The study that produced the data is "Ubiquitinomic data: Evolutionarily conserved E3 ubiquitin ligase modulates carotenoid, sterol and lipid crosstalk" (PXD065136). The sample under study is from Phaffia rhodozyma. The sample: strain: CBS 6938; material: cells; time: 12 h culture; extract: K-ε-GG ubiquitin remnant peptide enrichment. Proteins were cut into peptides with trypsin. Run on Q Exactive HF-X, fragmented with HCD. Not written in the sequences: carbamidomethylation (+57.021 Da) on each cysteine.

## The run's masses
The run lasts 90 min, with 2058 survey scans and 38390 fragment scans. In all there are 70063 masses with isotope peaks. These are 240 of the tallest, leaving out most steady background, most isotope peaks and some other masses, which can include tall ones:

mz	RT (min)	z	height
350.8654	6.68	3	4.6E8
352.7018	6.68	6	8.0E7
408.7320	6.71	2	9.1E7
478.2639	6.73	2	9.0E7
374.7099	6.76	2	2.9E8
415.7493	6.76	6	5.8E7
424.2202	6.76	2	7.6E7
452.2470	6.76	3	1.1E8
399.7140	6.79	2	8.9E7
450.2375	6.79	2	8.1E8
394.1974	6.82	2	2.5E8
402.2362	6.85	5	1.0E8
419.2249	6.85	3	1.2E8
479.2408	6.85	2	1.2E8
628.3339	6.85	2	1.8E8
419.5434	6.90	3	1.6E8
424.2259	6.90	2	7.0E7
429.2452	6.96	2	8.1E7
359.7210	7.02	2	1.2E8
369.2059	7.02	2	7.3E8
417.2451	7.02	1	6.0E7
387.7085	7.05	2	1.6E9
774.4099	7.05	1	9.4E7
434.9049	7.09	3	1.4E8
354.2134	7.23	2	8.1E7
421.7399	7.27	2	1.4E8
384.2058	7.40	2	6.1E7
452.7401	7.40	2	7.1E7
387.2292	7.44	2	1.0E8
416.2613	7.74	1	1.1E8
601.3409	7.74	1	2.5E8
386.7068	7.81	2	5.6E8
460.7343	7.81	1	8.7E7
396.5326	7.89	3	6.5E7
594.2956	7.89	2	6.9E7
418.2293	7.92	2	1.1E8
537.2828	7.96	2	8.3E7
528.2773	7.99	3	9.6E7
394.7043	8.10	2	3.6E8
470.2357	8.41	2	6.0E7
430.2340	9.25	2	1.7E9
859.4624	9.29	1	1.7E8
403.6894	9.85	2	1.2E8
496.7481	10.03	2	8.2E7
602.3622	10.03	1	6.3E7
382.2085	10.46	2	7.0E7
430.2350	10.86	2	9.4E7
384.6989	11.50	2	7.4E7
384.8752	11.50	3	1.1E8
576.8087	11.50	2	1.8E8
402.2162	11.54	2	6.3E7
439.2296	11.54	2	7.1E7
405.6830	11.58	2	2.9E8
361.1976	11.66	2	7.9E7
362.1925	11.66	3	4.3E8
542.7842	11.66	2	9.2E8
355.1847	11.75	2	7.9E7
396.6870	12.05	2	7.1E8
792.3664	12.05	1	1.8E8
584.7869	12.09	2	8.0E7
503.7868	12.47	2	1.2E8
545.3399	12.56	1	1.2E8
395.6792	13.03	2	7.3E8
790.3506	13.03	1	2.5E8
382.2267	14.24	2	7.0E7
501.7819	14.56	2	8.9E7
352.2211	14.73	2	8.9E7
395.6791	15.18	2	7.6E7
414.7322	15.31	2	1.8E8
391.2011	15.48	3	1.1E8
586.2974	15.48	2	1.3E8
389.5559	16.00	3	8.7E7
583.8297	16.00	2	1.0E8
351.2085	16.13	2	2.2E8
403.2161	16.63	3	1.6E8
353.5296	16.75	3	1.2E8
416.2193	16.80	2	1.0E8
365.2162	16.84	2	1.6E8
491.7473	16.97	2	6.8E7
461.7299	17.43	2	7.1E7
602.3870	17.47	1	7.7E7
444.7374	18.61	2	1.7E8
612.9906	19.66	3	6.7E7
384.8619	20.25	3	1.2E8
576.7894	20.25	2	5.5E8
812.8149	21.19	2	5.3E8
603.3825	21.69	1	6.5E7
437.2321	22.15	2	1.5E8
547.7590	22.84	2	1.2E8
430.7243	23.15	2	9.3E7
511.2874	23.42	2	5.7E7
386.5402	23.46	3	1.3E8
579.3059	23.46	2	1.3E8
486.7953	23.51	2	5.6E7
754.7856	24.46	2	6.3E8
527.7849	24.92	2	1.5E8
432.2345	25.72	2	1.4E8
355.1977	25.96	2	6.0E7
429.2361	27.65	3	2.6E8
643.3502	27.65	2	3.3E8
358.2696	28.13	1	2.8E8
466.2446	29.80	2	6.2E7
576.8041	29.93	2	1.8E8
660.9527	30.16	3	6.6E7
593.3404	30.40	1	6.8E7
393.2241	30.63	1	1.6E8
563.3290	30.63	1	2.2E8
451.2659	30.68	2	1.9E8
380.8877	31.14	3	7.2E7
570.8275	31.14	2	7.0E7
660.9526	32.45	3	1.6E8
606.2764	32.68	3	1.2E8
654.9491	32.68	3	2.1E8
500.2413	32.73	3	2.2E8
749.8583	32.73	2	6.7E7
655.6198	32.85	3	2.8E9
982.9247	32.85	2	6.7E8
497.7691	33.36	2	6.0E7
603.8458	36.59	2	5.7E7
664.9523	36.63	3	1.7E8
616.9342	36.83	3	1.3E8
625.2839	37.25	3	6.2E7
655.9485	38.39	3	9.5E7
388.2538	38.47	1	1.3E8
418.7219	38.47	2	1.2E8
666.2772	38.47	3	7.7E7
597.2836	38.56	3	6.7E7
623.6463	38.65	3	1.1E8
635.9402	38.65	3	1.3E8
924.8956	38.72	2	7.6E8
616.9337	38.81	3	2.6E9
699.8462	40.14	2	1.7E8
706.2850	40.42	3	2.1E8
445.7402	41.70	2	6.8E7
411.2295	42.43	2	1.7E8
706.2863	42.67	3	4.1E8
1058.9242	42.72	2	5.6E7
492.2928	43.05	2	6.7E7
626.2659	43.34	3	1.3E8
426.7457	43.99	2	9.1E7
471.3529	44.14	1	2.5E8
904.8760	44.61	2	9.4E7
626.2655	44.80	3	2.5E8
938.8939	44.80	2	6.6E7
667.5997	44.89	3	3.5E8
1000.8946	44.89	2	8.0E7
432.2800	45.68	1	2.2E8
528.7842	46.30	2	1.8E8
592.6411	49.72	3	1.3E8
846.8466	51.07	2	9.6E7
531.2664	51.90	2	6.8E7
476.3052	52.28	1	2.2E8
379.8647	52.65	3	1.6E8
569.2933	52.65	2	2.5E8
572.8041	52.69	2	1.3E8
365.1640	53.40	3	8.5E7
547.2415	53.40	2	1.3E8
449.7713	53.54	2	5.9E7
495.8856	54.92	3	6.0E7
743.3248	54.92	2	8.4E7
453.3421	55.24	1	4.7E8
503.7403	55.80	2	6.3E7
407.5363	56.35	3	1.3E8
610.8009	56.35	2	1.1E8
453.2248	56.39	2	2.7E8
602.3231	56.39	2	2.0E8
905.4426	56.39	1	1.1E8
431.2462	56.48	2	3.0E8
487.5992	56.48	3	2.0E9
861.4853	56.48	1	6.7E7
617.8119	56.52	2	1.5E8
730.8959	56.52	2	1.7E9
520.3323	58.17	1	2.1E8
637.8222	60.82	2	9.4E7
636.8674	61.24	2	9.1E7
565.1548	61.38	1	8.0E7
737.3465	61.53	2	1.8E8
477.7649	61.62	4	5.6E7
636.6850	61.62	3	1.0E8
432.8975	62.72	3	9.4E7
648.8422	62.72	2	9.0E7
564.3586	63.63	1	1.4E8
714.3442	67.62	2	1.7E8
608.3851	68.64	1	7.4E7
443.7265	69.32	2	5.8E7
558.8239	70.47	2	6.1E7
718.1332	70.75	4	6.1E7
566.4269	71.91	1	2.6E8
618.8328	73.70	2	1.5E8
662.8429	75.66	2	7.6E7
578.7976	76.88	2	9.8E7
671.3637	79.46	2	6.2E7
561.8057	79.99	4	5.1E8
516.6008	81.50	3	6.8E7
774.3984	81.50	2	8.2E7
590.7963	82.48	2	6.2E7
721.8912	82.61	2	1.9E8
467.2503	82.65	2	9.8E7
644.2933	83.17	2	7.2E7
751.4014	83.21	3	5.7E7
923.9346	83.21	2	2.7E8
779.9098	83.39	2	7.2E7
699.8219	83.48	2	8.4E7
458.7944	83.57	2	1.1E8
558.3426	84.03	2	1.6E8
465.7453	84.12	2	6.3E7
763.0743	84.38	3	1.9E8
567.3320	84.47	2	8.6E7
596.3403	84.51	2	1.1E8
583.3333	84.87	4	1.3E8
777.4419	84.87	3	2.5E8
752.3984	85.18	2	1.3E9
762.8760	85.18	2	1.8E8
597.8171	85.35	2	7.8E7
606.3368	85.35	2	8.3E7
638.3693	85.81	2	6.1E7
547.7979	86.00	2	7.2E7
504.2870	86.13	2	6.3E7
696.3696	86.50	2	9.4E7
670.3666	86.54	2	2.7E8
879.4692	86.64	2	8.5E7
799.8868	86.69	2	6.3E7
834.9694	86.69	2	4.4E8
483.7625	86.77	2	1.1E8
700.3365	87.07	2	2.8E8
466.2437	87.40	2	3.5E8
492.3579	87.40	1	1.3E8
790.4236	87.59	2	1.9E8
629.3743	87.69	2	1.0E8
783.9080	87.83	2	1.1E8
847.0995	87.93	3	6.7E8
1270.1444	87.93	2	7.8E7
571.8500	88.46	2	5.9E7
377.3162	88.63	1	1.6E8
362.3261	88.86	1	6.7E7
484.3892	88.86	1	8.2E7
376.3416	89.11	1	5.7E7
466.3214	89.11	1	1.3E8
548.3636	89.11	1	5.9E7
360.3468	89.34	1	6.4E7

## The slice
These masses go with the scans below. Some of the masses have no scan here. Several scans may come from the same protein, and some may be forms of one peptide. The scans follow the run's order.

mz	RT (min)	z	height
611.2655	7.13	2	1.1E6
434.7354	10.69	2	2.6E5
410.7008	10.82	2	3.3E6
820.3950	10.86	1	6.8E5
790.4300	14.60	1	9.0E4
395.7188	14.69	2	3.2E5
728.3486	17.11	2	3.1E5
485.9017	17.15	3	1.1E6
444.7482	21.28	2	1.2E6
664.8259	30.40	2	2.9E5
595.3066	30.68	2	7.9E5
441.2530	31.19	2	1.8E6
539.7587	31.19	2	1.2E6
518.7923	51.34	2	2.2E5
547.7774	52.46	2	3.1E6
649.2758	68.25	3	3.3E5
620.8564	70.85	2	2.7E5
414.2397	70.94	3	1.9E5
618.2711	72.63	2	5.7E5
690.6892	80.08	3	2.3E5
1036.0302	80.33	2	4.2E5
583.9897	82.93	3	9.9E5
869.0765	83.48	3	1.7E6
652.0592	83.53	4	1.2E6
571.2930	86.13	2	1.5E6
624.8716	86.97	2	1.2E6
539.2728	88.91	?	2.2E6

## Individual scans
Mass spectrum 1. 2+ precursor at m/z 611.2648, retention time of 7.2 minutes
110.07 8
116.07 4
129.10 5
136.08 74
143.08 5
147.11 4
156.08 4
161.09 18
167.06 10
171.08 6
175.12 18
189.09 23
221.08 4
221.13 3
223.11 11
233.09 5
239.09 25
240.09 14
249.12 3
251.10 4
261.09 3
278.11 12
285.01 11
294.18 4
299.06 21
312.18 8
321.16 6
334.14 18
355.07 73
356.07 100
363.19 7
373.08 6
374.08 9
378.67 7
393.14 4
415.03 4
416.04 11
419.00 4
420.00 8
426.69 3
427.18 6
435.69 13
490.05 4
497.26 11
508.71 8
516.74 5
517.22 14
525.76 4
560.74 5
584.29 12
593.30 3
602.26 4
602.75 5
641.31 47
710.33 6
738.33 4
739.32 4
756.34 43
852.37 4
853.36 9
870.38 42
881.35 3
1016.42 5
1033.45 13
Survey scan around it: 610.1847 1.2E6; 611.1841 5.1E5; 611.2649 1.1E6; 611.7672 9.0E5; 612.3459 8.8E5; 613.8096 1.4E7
Likeliest peptide: TSYNN[Deamidated]GSGQHR - very high
From: RNA-binding protein (Contains RRM and Pumilio-like repeats) (A0A0F7SHD9, Phaffia rhodozyma)
Assignments: immonium H 110.07, immonium Y 136.08, a2 161.09, b2-H2O 171.08, y1 175.12, b2 189.09, internal-SY-CO 223.11, internal-SY-H2O 233.09, internal-SY 251.10, internal-YN 278.11, y2 312.18, y6++ 321.16, b3-H2O 334.14, y7++ 378.67, internal-YNN[Deamidated] 393.14, y8-H2O++ 426.69, y8-NH3++ 427.18, y8++ 435.69, y4 497.26, y9-NH3++ 508.71, y9++ 517.22, y10++ 560.74, y5 584.29, parent-H2O++ 602.26, parent-NH3++ 602.75, y6 641.31, y7-H2O 738.33, y7-NH3 739.32, y7 756.34, y8-H2O 852.37, y8-NH3 853.36, y8 870.38, y9-NH3 1016.42, y9 1033.45

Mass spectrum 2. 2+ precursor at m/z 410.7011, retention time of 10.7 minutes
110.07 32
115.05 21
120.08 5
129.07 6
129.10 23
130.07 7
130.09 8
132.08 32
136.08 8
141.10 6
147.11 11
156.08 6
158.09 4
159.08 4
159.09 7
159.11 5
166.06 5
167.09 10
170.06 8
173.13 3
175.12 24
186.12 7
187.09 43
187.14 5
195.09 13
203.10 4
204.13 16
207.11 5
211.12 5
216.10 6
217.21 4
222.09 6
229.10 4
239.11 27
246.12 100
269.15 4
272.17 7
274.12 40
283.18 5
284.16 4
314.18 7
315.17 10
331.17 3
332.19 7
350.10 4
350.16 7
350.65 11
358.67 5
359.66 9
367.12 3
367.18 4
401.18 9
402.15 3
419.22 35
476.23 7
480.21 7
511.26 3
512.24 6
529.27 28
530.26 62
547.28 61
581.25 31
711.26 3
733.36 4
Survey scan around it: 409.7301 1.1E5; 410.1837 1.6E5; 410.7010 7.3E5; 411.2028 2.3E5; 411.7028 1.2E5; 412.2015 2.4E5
Likeliest peptide: SWQSQGK - very high
From: Delta-aminolevulinic acid dehydratase (A0A0F7SJ64, Phaffia rhodozyma)
Assignments: y1-H2O 129.10, y1-NH3 130.09, y1 147.11, immonium W 159.09, y2-H2O 186.12, y2 204.13, internal-QS 216.10, a2 246.12, b2 274.12, y3-H2O 314.18, y3-NH3 315.17, y3 332.19, y6-NH3++ 358.67, y6++ 367.18, internal-QSQG 401.18, y4 419.22, y5-H2O 529.27, y5-NH3 530.26, y5 547.28, y6 733.36

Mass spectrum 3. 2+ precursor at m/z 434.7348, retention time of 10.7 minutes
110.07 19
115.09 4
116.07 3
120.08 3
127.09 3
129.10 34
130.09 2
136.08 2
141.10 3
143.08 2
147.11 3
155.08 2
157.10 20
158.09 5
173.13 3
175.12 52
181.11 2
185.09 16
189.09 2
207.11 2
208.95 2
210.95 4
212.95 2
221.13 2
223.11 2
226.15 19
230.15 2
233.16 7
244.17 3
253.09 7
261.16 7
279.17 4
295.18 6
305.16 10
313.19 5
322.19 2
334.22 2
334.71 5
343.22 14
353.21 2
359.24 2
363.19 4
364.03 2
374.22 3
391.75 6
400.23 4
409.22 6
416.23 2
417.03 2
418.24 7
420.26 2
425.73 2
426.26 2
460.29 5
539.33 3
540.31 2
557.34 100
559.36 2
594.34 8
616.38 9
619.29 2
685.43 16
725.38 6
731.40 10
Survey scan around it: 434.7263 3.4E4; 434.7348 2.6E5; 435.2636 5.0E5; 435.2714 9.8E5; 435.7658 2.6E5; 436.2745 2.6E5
Likeliest peptide: HDSAVLAR - high
From: RNA-binding protein (Contains RRM and Pumilio-like repeats) (A0A0F7SHD9, Phaffia rhodozyma)
Assignments: immonium H 110.07, y1-NH3 158.09, y1 175.12, b2 253.09, y3 359.24, parent-H2O++ 425.73, y6 616.38, y7 731.40

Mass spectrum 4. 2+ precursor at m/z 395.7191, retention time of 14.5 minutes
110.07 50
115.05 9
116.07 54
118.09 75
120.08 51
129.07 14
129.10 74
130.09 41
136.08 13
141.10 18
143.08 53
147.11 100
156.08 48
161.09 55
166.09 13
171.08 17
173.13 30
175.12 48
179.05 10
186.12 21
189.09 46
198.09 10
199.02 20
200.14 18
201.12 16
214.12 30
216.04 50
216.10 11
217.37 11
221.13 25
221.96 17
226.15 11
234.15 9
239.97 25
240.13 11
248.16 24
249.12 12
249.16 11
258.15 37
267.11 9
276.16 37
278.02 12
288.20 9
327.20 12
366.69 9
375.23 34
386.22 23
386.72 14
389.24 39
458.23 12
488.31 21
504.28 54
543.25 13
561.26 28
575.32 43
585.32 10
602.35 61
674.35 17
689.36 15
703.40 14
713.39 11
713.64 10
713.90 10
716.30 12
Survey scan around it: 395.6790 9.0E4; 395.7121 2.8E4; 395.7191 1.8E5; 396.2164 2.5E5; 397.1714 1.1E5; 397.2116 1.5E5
Likeliest peptide: STNVLEK - very high
From: Ribosomal protein L20, mitochondrial (A0A0F7SJE0, Phaffia rhodozyma)
Assignments: y1-H2O 129.10, y1-NH3 130.09, y1 147.11, a2 161.09, b2-H2O 171.08, b2 189.09, y2-H2O 258.15, y2 276.16, internal-NVL 327.20, parent-H2O++ 386.72, y3 389.24, y4 488.31, y5-NH3 585.32, y5 602.35, y6 703.40

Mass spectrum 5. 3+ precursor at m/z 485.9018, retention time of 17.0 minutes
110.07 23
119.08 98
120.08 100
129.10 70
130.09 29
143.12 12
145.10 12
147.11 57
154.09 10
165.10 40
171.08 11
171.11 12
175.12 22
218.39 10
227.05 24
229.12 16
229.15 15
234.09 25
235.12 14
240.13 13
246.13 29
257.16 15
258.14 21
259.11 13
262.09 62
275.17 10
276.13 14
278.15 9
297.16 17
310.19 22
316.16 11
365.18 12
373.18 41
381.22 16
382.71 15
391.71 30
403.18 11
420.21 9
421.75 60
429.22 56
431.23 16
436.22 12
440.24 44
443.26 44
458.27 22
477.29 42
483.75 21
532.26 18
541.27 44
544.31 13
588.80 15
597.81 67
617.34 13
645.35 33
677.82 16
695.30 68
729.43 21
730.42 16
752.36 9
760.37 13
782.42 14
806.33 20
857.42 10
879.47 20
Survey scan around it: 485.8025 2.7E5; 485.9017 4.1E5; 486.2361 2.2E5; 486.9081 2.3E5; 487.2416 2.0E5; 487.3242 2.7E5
Likeliest peptide: TCLDSPHTTPAQK - very high
From: RNA-binding protein (Contains RRM and Pumilio-like repeats) (A0A0F7SHD9, Phaffia rhodozyma)
Assignments: immonium H 110.07, y1-H2O 129.10, y1-NH3 130.09, y1 147.11, a2 234.09, y2-H2O 257.16, y2-NH3 258.14, b2 262.09, y2 275.17, internal-PAQ 297.16, y7-H2O++ 382.71, y7++ 391.71, y8-H2O++ 431.23, y8++ 440.24, y4 443.26, y9++ 483.75, y10-H2O++ 532.26, y10++ 541.27, y5 544.31, y11-H2O++ 588.80, y11++ 597.81, y6 645.35, y12++ 677.82, y7 782.42, y8 879.47

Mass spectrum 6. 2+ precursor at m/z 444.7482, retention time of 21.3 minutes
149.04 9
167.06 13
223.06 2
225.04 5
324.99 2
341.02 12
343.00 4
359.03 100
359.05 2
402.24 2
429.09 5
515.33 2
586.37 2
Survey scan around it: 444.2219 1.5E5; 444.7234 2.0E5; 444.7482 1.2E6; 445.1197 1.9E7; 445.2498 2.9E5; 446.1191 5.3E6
Likeliest peptide: GSSAALGVAR - high
From: Two-component phosphorelay intermediate involved in MAP kinase cascade regulation (A0A0F7SV62, Phaffia rhodozyma)
Assignments: y4 402.24, y5 515.33, y6 586.37

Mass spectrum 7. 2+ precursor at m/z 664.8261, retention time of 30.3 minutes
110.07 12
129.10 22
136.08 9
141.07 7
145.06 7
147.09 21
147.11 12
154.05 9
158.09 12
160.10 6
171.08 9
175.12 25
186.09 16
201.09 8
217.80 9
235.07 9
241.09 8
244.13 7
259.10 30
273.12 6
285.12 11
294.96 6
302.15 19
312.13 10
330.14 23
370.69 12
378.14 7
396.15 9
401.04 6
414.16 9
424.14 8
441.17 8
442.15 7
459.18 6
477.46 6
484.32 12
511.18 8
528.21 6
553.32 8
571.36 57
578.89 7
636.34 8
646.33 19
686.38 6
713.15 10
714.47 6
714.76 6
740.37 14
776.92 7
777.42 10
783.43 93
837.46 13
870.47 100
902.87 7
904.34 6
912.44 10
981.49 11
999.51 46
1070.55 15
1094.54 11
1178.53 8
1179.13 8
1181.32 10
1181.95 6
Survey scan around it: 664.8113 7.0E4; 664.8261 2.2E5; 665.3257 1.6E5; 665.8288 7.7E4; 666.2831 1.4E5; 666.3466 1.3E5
Likeliest peptide: GSNAESPDSPVIR - very high
From: Delta-aminolevulinic acid dehydratase (A0A0F7SJ64, Phaffia rhodozyma)
Assignments: b2 145.06, y1-NH3 158.09, y1 175.12, internal-NA 186.09, internal-AE 201.09, b3-H2O 241.09, b3 259.10, internal-SNA 273.12, a4 302.15, b4-H2O 312.13, b4 330.14, b5-H2O 441.17, b5-NH3 442.15, b5 459.18, y4 484.32, b6-H2O 528.21, y5 571.36, y6 686.38, y7 783.43, y8 870.47, y9-H2O 981.49, y9 999.51, y10 1070.55

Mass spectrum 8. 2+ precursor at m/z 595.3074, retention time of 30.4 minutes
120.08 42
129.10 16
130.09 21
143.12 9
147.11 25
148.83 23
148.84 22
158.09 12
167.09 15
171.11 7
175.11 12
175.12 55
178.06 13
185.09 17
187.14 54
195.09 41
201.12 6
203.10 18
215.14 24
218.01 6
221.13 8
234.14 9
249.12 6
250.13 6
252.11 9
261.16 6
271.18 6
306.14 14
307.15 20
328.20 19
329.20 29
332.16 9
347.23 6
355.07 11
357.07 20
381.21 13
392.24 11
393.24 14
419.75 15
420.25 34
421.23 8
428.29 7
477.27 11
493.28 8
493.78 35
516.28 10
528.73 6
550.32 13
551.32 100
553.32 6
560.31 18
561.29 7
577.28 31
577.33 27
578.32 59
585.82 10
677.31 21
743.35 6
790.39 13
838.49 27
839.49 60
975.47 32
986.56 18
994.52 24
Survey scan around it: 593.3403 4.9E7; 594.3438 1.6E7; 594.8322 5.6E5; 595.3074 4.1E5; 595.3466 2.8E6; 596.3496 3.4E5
Likeliest peptide: TLGQLGEQSEK - high
From: SNAP-25 (Synaptosome-associated protein) component of SNARE complex (A0A0F7SIM4, Phaffia rhodozyma)
Assignments: y1-H2O 129.10, y1-NH3 130.09, y1 147.11, a2 187.14, b2 215.14, y6 677.31, y7 790.39, y9 975.47

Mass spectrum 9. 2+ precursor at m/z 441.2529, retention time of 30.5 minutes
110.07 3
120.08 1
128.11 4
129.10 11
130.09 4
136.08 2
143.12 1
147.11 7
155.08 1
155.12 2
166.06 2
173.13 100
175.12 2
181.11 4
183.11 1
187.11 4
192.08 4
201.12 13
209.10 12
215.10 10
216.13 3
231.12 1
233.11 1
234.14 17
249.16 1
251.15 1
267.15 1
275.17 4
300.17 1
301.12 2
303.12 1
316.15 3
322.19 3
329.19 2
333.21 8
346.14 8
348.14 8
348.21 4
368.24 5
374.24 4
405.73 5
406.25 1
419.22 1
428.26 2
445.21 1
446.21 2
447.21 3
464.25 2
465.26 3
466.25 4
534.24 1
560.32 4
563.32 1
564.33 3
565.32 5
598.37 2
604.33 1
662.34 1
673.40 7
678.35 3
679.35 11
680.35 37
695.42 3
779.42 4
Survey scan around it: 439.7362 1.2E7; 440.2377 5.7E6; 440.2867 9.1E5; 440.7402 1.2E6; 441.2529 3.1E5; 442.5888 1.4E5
Likeliest peptide: AHLWVGAK - very high
From: Zn2-binding protein Melusin/RAR1, contains CHORD domain (A0A0F7SLB0, Phaffia rhodozyma)
Assignments: immonium H 110.07, y1-H2O 129.10, y1-NH3 130.09, y1 147.11, a2 181.11, y2-NH3 201.12, b2 209.10, y3 275.17, b3 322.19, y4 374.24, y7++ 405.73, y5 560.32, y6 673.40

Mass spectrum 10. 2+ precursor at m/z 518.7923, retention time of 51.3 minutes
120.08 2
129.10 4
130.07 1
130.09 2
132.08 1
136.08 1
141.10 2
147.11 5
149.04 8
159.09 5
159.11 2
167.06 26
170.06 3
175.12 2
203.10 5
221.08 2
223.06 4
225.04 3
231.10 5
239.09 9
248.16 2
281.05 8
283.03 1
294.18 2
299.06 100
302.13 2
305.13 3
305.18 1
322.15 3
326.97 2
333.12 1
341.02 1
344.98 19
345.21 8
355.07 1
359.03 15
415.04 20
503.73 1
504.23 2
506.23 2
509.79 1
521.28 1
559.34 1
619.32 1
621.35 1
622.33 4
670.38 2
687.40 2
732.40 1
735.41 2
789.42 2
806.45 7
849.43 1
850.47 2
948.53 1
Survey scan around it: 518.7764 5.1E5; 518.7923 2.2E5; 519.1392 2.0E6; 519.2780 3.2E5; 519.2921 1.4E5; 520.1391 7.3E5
Likeliest peptide: SRFDILGTK - high
From: Zn2-binding protein Melusin/RAR1, contains CHORD domain (A0A0F7SLB0, Phaffia rhodozyma)
Assignments: immonium F 120.08, y1-H2O 129.10, y1-NH3 130.09, y1 147.11, y2 248.16, y3 305.18, b4 506.23, parent-H2O++ 509.79, b5 619.32, b6 732.40, b7 789.42
Apparently also in the isolation window: TEALTQAFR (2+), giving y1 175.12, b2 231.10, b3 302.13, y4 521.28, y5 622.33, y6 735.41, y7 806.45

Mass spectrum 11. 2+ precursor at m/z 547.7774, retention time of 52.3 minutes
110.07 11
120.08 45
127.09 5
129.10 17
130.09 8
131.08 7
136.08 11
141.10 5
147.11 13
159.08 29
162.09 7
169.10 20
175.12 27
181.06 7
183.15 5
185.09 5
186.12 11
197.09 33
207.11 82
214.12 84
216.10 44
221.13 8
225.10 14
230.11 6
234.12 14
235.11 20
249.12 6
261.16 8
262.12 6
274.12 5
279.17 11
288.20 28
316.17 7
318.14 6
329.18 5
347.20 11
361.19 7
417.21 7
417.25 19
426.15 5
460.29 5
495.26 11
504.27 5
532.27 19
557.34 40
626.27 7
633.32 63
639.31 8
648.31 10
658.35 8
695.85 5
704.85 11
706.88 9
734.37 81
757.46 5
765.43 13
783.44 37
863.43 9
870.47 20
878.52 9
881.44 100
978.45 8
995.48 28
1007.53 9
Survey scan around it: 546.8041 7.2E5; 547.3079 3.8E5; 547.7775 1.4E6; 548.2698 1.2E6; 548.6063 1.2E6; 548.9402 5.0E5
Likeliest peptide: no confident match
A peptide near this m/z would explain some peaks: SFLCQHSPEPIATR (3+), giving y1 175.12, b2 235.11, y3 347.20, y4 460.29, y5 557.34, y7 783.44, y8 870.47, y9 1007.53

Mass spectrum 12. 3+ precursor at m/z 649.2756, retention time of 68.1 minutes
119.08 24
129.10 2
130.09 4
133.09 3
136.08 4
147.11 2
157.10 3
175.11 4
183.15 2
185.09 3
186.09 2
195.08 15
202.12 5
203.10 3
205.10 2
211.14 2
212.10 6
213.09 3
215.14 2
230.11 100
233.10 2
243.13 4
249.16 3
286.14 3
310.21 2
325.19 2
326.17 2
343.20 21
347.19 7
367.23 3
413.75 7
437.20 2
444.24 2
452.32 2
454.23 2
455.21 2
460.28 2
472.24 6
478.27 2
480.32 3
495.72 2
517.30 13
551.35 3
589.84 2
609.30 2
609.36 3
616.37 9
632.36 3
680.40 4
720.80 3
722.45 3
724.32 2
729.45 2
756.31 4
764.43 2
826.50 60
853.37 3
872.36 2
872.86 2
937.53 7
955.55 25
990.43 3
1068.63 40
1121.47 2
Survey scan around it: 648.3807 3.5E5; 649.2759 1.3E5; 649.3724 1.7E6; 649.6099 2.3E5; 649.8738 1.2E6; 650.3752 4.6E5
Likeliest peptide: TTTMASTMMHEDEAFSR - high
From: RNA-binding protein (Contains RRM and Pumilio-like repeats) (A0A0F7SHD9, Phaffia rhodozyma)
Assignments: a2 175.11, b2-H2O 185.09, b2 203.10, b3-H2O 286.14, y8++ 495.72, y5 609.30, y12++ 720.80, y6 724.32, y13++ 756.31, y7 853.37, y15++ 872.36, y15++ M+1 872.86, y8 990.43, y9 1121.47
Apparently also in the isolation window: TQIEPIVGIAEK (2+), giving y1 147.11, b2 230.11, b3 343.20, y3 347.19, y4 460.28, b4 472.24, y5 517.30, y6 616.37, y7 729.45, y8 826.50, y9 955.55, y10 1068.63

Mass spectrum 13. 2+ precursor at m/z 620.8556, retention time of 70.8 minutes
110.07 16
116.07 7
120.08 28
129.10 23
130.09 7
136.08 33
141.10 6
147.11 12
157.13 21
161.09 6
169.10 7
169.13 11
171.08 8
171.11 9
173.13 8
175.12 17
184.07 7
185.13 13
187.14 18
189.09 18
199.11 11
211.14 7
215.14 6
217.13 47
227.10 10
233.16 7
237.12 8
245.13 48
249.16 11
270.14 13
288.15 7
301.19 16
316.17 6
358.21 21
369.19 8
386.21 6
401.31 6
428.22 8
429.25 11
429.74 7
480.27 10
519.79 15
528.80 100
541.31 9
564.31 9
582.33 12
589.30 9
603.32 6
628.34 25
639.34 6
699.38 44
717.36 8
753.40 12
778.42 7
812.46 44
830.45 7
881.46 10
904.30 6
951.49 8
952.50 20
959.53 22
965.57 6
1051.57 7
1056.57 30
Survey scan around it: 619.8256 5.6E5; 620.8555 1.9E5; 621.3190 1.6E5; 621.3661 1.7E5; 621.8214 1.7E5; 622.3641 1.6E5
Likeliest peptide: IAPFLASIGSHK - very high
From: RNA-binding protein (Contains RRM and Pumilio-like repeats) (A0A0F7SHD9, Phaffia rhodozyma)
Assignments: immonium H 110.07, immonium F 120.08, y1-H2O 129.10, y1-NH3 130.09, internal-AP-CO 141.10, y1 147.11, a2 157.13, internal-AP 169.10, internal-IG 171.11, b2 185.13, internal-PF-CO 217.13, internal-PF 245.13, internal-APF 316.17, internal-PFL 358.21, y4 428.22, b4 429.25, y9++ 480.27, y10-H2O++ 519.79, y10++ 528.80, y5 541.31, y11++ 564.31, y6 628.34, y7 699.38, y8 812.46, y9 959.53

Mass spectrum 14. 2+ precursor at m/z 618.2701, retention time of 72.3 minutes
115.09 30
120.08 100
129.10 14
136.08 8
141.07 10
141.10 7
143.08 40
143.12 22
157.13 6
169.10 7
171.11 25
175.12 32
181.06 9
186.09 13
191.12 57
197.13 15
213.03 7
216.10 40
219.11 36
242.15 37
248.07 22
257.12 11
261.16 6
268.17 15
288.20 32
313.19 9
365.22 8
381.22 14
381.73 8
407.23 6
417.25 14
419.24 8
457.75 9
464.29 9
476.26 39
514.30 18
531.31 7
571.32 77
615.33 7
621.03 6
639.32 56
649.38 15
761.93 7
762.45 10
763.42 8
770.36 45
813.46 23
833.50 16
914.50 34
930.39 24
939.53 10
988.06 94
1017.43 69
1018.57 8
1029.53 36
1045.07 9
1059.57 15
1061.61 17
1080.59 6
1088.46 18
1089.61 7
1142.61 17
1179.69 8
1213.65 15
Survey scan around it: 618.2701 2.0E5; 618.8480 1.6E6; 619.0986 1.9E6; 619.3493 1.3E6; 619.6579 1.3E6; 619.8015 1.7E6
Likeliest peptide: FASCMYGPFR - very high
From: Delta-aminolevulinic acid dehydratase (A0A0F7SJ64, Phaffia rhodozyma)
Assignments: immonium F 120.08, immonium Y 136.08, y1 175.12, a2 191.12, b2 219.11, y3 419.24, y4 476.26, y5 639.32, y6 770.36, y7 930.39, y8 1017.43, y9 1088.46

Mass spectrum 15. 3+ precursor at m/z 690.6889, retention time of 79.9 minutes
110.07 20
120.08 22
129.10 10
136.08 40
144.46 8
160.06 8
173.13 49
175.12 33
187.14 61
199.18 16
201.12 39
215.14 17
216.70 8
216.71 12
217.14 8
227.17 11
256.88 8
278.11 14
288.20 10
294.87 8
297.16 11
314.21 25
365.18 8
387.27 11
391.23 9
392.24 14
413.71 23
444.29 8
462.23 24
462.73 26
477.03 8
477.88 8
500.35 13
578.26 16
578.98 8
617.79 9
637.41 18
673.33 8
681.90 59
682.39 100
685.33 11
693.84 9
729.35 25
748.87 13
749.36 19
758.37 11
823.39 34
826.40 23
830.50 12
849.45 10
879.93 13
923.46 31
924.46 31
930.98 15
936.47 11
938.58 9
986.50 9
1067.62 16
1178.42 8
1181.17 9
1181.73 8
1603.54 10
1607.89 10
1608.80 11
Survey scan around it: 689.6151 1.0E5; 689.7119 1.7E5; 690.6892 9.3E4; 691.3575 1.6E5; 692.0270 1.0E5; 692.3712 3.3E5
Likeliest peptide: TLDSGALLVYNPPPSAPSDR - high
From: Ribosomal protein L20, mitochondrial (A0A0F7SJE0, Phaffia rhodozyma)
Assignments: immonium Y 136.08, y1 175.12, a2 187.14, b2 215.14, y7++ 365.18, y8++ 413.71, y9++ 462.23, y9++ M+1 462.73, y7 729.35, y8 826.40, y9 923.46, y9 M+1 924.46

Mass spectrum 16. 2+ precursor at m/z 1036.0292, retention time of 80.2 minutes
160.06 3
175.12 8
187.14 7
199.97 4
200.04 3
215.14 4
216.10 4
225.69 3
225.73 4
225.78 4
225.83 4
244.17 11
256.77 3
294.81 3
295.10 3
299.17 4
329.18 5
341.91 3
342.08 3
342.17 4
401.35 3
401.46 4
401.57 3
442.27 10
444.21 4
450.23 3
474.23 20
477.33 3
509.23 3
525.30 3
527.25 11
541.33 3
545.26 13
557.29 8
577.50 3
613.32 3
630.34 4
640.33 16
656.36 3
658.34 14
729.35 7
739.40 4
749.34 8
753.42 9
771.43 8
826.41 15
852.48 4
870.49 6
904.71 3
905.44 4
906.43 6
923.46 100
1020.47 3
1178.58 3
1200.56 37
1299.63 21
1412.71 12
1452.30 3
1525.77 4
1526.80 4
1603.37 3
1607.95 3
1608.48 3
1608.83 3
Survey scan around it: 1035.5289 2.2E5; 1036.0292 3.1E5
Likeliest peptide: TLDSGALLVYNPPPSAPSDR via the M+1 peak - very high
From: Ribosomal protein L20, mitochondrial (A0A0F7SJE0, Phaffia rhodozyma)
Assignments: y1 175.12, a2 187.14, b2 215.14, internal-SGA 216.10, internal-SGAL 329.18, internal-PPPSA 450.23, y4 474.23, b6-H2O 527.25, b6 545.26, a7 630.34, b7-H2O 640.33, b7 658.34, y7 729.35, b8-H2O 753.42, b8 771.43, y8 826.41, b9-H2O 852.48, b9 870.49, y9-H2O 905.44, y9-NH3 906.43, y9 923.46, y10-NH3 1020.47, y11 1200.56, y12 1299.63, y13 1412.71

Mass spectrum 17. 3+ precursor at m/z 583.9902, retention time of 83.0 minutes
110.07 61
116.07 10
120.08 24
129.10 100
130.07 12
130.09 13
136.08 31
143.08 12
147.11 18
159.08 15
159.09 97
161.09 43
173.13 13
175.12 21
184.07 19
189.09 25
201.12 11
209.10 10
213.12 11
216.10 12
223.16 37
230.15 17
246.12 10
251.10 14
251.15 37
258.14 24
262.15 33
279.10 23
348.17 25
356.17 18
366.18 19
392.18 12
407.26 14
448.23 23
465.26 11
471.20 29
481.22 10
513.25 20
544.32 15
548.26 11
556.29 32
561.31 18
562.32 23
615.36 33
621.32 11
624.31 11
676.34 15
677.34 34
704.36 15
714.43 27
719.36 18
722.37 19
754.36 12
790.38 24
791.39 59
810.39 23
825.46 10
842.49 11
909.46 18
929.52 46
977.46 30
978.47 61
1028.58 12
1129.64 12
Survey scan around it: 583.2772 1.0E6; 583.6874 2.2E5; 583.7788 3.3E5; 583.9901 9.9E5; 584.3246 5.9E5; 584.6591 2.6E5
Likeliest peptide: TKDYLTVSQVAHFLK - very high
From: Two-component phosphorelay intermediate involved in MAP kinase cascade regulation (A0A0F7SV62, Phaffia rhodozyma)
Assignments: immonium H 110.07, immonium F 120.08, y1-H2O 129.10, y1-NH3 130.09, immonium Y 136.08, y1 147.11, b2-NH3 213.12, b2 230.15, internal-AHF 356.17, internal-DYL 392.18, y3 407.26, y8++ 465.26, y4 544.32, y5 615.36, b5 621.32, b6-H2O 704.36, y6 714.43, b6 722.37, y7-NH3 825.46, y7 842.49, y8 929.52, y9 1028.58, y10 1129.64
Apparently also in the isolation window: TSWNDLWSR (2+), giving y1 175.12, b2 189.09, y2 262.15, y3 448.23, y4 561.31, y5 676.34, y6 790.38

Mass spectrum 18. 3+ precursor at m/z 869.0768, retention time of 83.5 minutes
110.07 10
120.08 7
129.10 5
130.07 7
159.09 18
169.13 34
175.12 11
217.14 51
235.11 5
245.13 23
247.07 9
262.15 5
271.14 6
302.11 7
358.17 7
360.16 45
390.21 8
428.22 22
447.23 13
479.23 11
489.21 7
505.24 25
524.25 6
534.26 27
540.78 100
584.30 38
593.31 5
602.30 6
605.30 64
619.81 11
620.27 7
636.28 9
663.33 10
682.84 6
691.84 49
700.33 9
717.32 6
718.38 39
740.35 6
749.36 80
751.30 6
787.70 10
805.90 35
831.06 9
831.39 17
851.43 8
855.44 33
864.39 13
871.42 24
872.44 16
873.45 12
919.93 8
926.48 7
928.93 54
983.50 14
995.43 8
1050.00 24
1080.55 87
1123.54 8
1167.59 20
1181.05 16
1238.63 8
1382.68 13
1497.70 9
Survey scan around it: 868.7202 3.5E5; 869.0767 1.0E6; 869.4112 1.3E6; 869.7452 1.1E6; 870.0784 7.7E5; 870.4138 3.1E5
Likeliest peptide: IMDFK[GG]DMLDGSASPGAHLASGQSR - very high
From: G protein-coupled receptor, rhodopsin-like (A0A0F7SKV1, Phaffia rhodozyma)
Assignments: immonium H 110.07, immonium F 120.08, y1 175.12, a2 217.14, b2 245.13, internal-MD 247.07, y2 262.15, internal-K[GG]D 358.17, b3 360.16, y3 390.21, y8++ 428.22, y4 447.23, b4-H2O 489.21, internal-DFK[GG] 505.24, y5 534.26, y11++ 540.78, y12++ 584.30, internal-K[GG]DML 602.30, y6 605.30, y13++ 619.81, internal-DFK[GG]D 620.27, internal-MDFK[GG] 636.28, y14++ 663.33, y15-H2O++ 682.84, y15++ 691.84, y7 718.38, y16-H2O++ 740.35, b5 749.36, y22+++ 787.70, y17++ 805.90, y8 855.44, b6 864.39, y18++ 871.42, y19-H2O++ 919.93, y9 926.48, y19++ 928.93, y10 983.50, b7 995.43, y20++ 1050.00, y11 1080.55, y21++ 1123.54, y12 1167.59, y22++ 1181.05, y13 1238.63, y15 1382.68, y16 1497.70

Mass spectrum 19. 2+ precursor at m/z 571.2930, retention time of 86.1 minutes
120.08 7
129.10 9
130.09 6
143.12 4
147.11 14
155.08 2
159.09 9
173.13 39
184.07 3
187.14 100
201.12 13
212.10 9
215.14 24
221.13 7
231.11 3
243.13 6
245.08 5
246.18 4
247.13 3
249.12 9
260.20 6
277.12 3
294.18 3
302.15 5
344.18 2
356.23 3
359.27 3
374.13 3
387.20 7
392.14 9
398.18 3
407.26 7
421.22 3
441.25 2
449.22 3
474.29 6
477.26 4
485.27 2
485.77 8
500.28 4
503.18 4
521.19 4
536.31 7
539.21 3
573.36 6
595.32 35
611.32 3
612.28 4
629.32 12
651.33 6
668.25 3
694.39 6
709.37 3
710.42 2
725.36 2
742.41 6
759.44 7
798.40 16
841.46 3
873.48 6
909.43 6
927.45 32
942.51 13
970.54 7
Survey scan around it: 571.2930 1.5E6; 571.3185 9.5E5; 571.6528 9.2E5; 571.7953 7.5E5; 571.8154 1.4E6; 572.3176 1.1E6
Likeliest peptide: TLEFDEFLK - very high
From: Zn2-binding protein Melusin/RAR1, contains CHORD domain (A0A0F7SLB0, Phaffia rhodozyma)
Assignments: immonium F 120.08, y1-H2O 129.10, y1-NH3 130.09, y1 147.11, a2 187.14, b2 215.14, internal-LE 243.13, internal-DE 245.08, internal-EF-CO 249.12, y2 260.20, internal-EF 277.12, b3 344.18, internal-EFD-H2O 374.13, internal-EFD 392.14, y3 407.26, internal-EFDE 521.19, y4 536.31, internal-FDEF 539.21, y5 651.33, y6 798.40, y7-H2O 909.43, y7 927.45
Apparently also in the isolation window: TVTFVPGFFK (2+), giving b2 201.12, y2 294.18, y3 441.25, y5 595.32, y6 694.39, y7 841.46, y8 942.51

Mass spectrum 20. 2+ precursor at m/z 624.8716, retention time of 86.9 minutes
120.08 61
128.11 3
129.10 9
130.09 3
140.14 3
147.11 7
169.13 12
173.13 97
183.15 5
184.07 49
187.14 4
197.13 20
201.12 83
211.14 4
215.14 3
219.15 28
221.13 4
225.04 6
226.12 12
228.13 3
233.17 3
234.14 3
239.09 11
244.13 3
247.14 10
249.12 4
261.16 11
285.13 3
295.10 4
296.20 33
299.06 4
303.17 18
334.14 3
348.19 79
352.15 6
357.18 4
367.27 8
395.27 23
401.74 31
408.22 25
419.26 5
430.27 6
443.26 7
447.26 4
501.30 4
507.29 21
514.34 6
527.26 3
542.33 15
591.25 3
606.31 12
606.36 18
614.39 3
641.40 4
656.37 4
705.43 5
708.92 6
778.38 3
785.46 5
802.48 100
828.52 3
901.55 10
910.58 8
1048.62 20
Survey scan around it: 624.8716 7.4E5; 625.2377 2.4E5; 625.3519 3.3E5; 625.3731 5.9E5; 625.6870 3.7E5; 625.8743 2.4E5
Likeliest peptide: SIFVPVVVFNK - very high
From: SNAP-25 (Synaptosome-associated protein) component of SNARE complex (A0A0F7SIM4, Phaffia rhodozyma)
Assignments: immonium F 120.08, y1-H2O 129.10, y1-NH3 130.09, y1 147.11, internal-VP-CO 169.13, a2 173.13, internal-VP 197.13, b2 201.12, internal-FV-CO 219.15, y2-NH3 244.13, internal-FV 247.14, y2 261.16, internal-VPV 296.20, b3 348.19, internal-VPVV 395.27, y7++ 401.74, y3 408.22, a4 419.26, internal-FVPV 443.26, b4 447.26, y4 507.29, internal-PVVVF 542.33, y5 606.36, internal-PVVVFN 656.37, y6 705.43, y7-NH3 785.46, y7 802.48, y8 901.55, y9 1048.62

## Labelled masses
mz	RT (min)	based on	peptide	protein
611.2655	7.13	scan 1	TSYNN[Deamidated]GSGQHR	RNA-binding protein (Contains RRM and Pumilio-like repeats) (A0A0F7SHD9)
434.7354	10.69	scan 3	HDSAVLAR	RNA-binding protein (Contains RRM and Pumilio-like repeats) (A0A0F7SHD9)
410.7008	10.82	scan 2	SWQSQGK	Delta-aminolevulinic acid dehydratase (A0A0F7SJ64)
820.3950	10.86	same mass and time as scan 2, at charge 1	SWQSQGK	Delta-aminolevulinic acid dehydratase (A0A0F7SJ64)
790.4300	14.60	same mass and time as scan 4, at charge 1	STNVLEK	Ribosomal protein L20, mitochondrial (A0A0F7SJE0)
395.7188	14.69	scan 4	STNVLEK	Ribosomal protein L20, mitochondrial (A0A0F7SJE0)
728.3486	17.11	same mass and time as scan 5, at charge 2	TCLDSPHTTPAQK	RNA-binding protein (Contains RRM and Pumilio-like repeats) (A0A0F7SHD9)
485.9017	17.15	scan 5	TCLDSPHTTPAQK	RNA-binding protein (Contains RRM and Pumilio-like repeats) (A0A0F7SHD9)
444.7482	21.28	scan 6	GSSAALGVAR	Two-component phosphorelay intermediate involved in MAP kinase cascade regulation (A0A0F7SV62)
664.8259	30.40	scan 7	GSNAESPDSPVIR	Delta-aminolevulinic acid dehydratase (A0A0F7SJ64)
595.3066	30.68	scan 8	TLGQLGEQSEK	SNAP-25 (Synaptosome-associated protein) component of SNARE complex (A0A0F7SIM4)
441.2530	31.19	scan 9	AHLWVGAK	Zn2-binding protein Melusin/RAR1, contains CHORD domain (A0A0F7SLB0)
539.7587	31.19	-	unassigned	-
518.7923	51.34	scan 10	SRFDILGTK	Zn2-binding protein Melusin/RAR1, contains CHORD domain (A0A0F7SLB0)
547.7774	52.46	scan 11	unassigned	-
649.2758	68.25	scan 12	TTTMASTMMHEDEAFSR	RNA-binding protein (Contains RRM and Pumilio-like repeats) (A0A0F7SHD9)
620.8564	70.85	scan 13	IAPFLASIGSHK	RNA-binding protein (Contains RRM and Pumilio-like repeats) (A0A0F7SHD9)
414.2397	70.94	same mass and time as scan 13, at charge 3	IAPFLASIGSHK	RNA-binding protein (Contains RRM and Pumilio-like repeats) (A0A0F7SHD9)
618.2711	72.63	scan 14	FASCMYGPFR	Delta-aminolevulinic acid dehydratase (A0A0F7SJ64)
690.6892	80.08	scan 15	TLDSGALLVYNPPPSAPSDR	Ribosomal protein L20, mitochondrial (A0A0F7SJE0)
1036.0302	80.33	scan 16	TLDSGALLVYNPPPSAPSDR via the M+1 peak	Ribosomal protein L20, mitochondrial (A0A0F7SJE0)
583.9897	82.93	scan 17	TKDYLTVSQVAHFLK	Two-component phosphorelay intermediate involved in MAP kinase cascade regulation (A0A0F7SV62)
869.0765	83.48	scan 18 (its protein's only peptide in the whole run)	IMDFK[GG]DMLDGSASPGAHLASGQSR	G protein-coupled receptor, rhodopsin-like (A0A0F7SKV1) (rests on one peptide)
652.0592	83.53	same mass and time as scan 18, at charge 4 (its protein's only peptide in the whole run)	IMDFK[GG]DMLDGSASPGAHLASGQSR	G protein-coupled receptor, rhodopsin-like (A0A0F7SKV1) (rests on one peptide)
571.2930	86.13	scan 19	TLEFDEFLK	Zn2-binding protein Melusin/RAR1, contains CHORD domain (A0A0F7SLB0)
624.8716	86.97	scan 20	SIFVPVVVFNK	SNAP-25 (Synaptosome-associated protein) component of SNARE complex (A0A0F7SIM4)
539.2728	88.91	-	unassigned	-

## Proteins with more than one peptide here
- Scans 1, 3, 5, 12 and 13: 5 peptides of RNA-binding protein (Contains RRM and Pumilio-like repeats) (A0A0F7SHD9, Phaffia rhodozyma). These scans cover residues 180-190, 331-347, 592-599, 812-823 and 903-915 of its 1229 residues.
- Scans 2, 7 and 14: 3 peptides of Delta-aminolevulinic acid dehydratase (A0A0F7SJ64, Phaffia rhodozyma). These scans cover residues 18-24, 91-103 and 200-209 of its 331 residues.
- Scans 4, 15 and 16: 2 peptides of Ribosomal protein L20, mitochondrial (A0A0F7SJE0, Phaffia rhodozyma). These scans cover residues 51-77 of its 200 residues.
- Scans 6 and 17: 2 peptides of Two-component phosphorelay intermediate involved in MAP kinase cascade regulation (A0A0F7SV62, Phaffia rhodozyma). These scans cover residues 81-105 of its 208 residues.
- Scans 8 and 20: 2 peptides of SNAP-25 (Synaptosome-associated protein) component of SNARE complex (A0A0F7SIM4, Phaffia rhodozyma). These scans cover residues 199-209 and 240-250 of its 386 residues.
- Scans 9, 10 and 19: 3 peptides of Zn2-binding protein Melusin/RAR1, contains CHORD domain (A0A0F7SLB0, Phaffia rhodozyma). These scans cover residues 205-213, 222-229 and 305-313 of its 331 residues.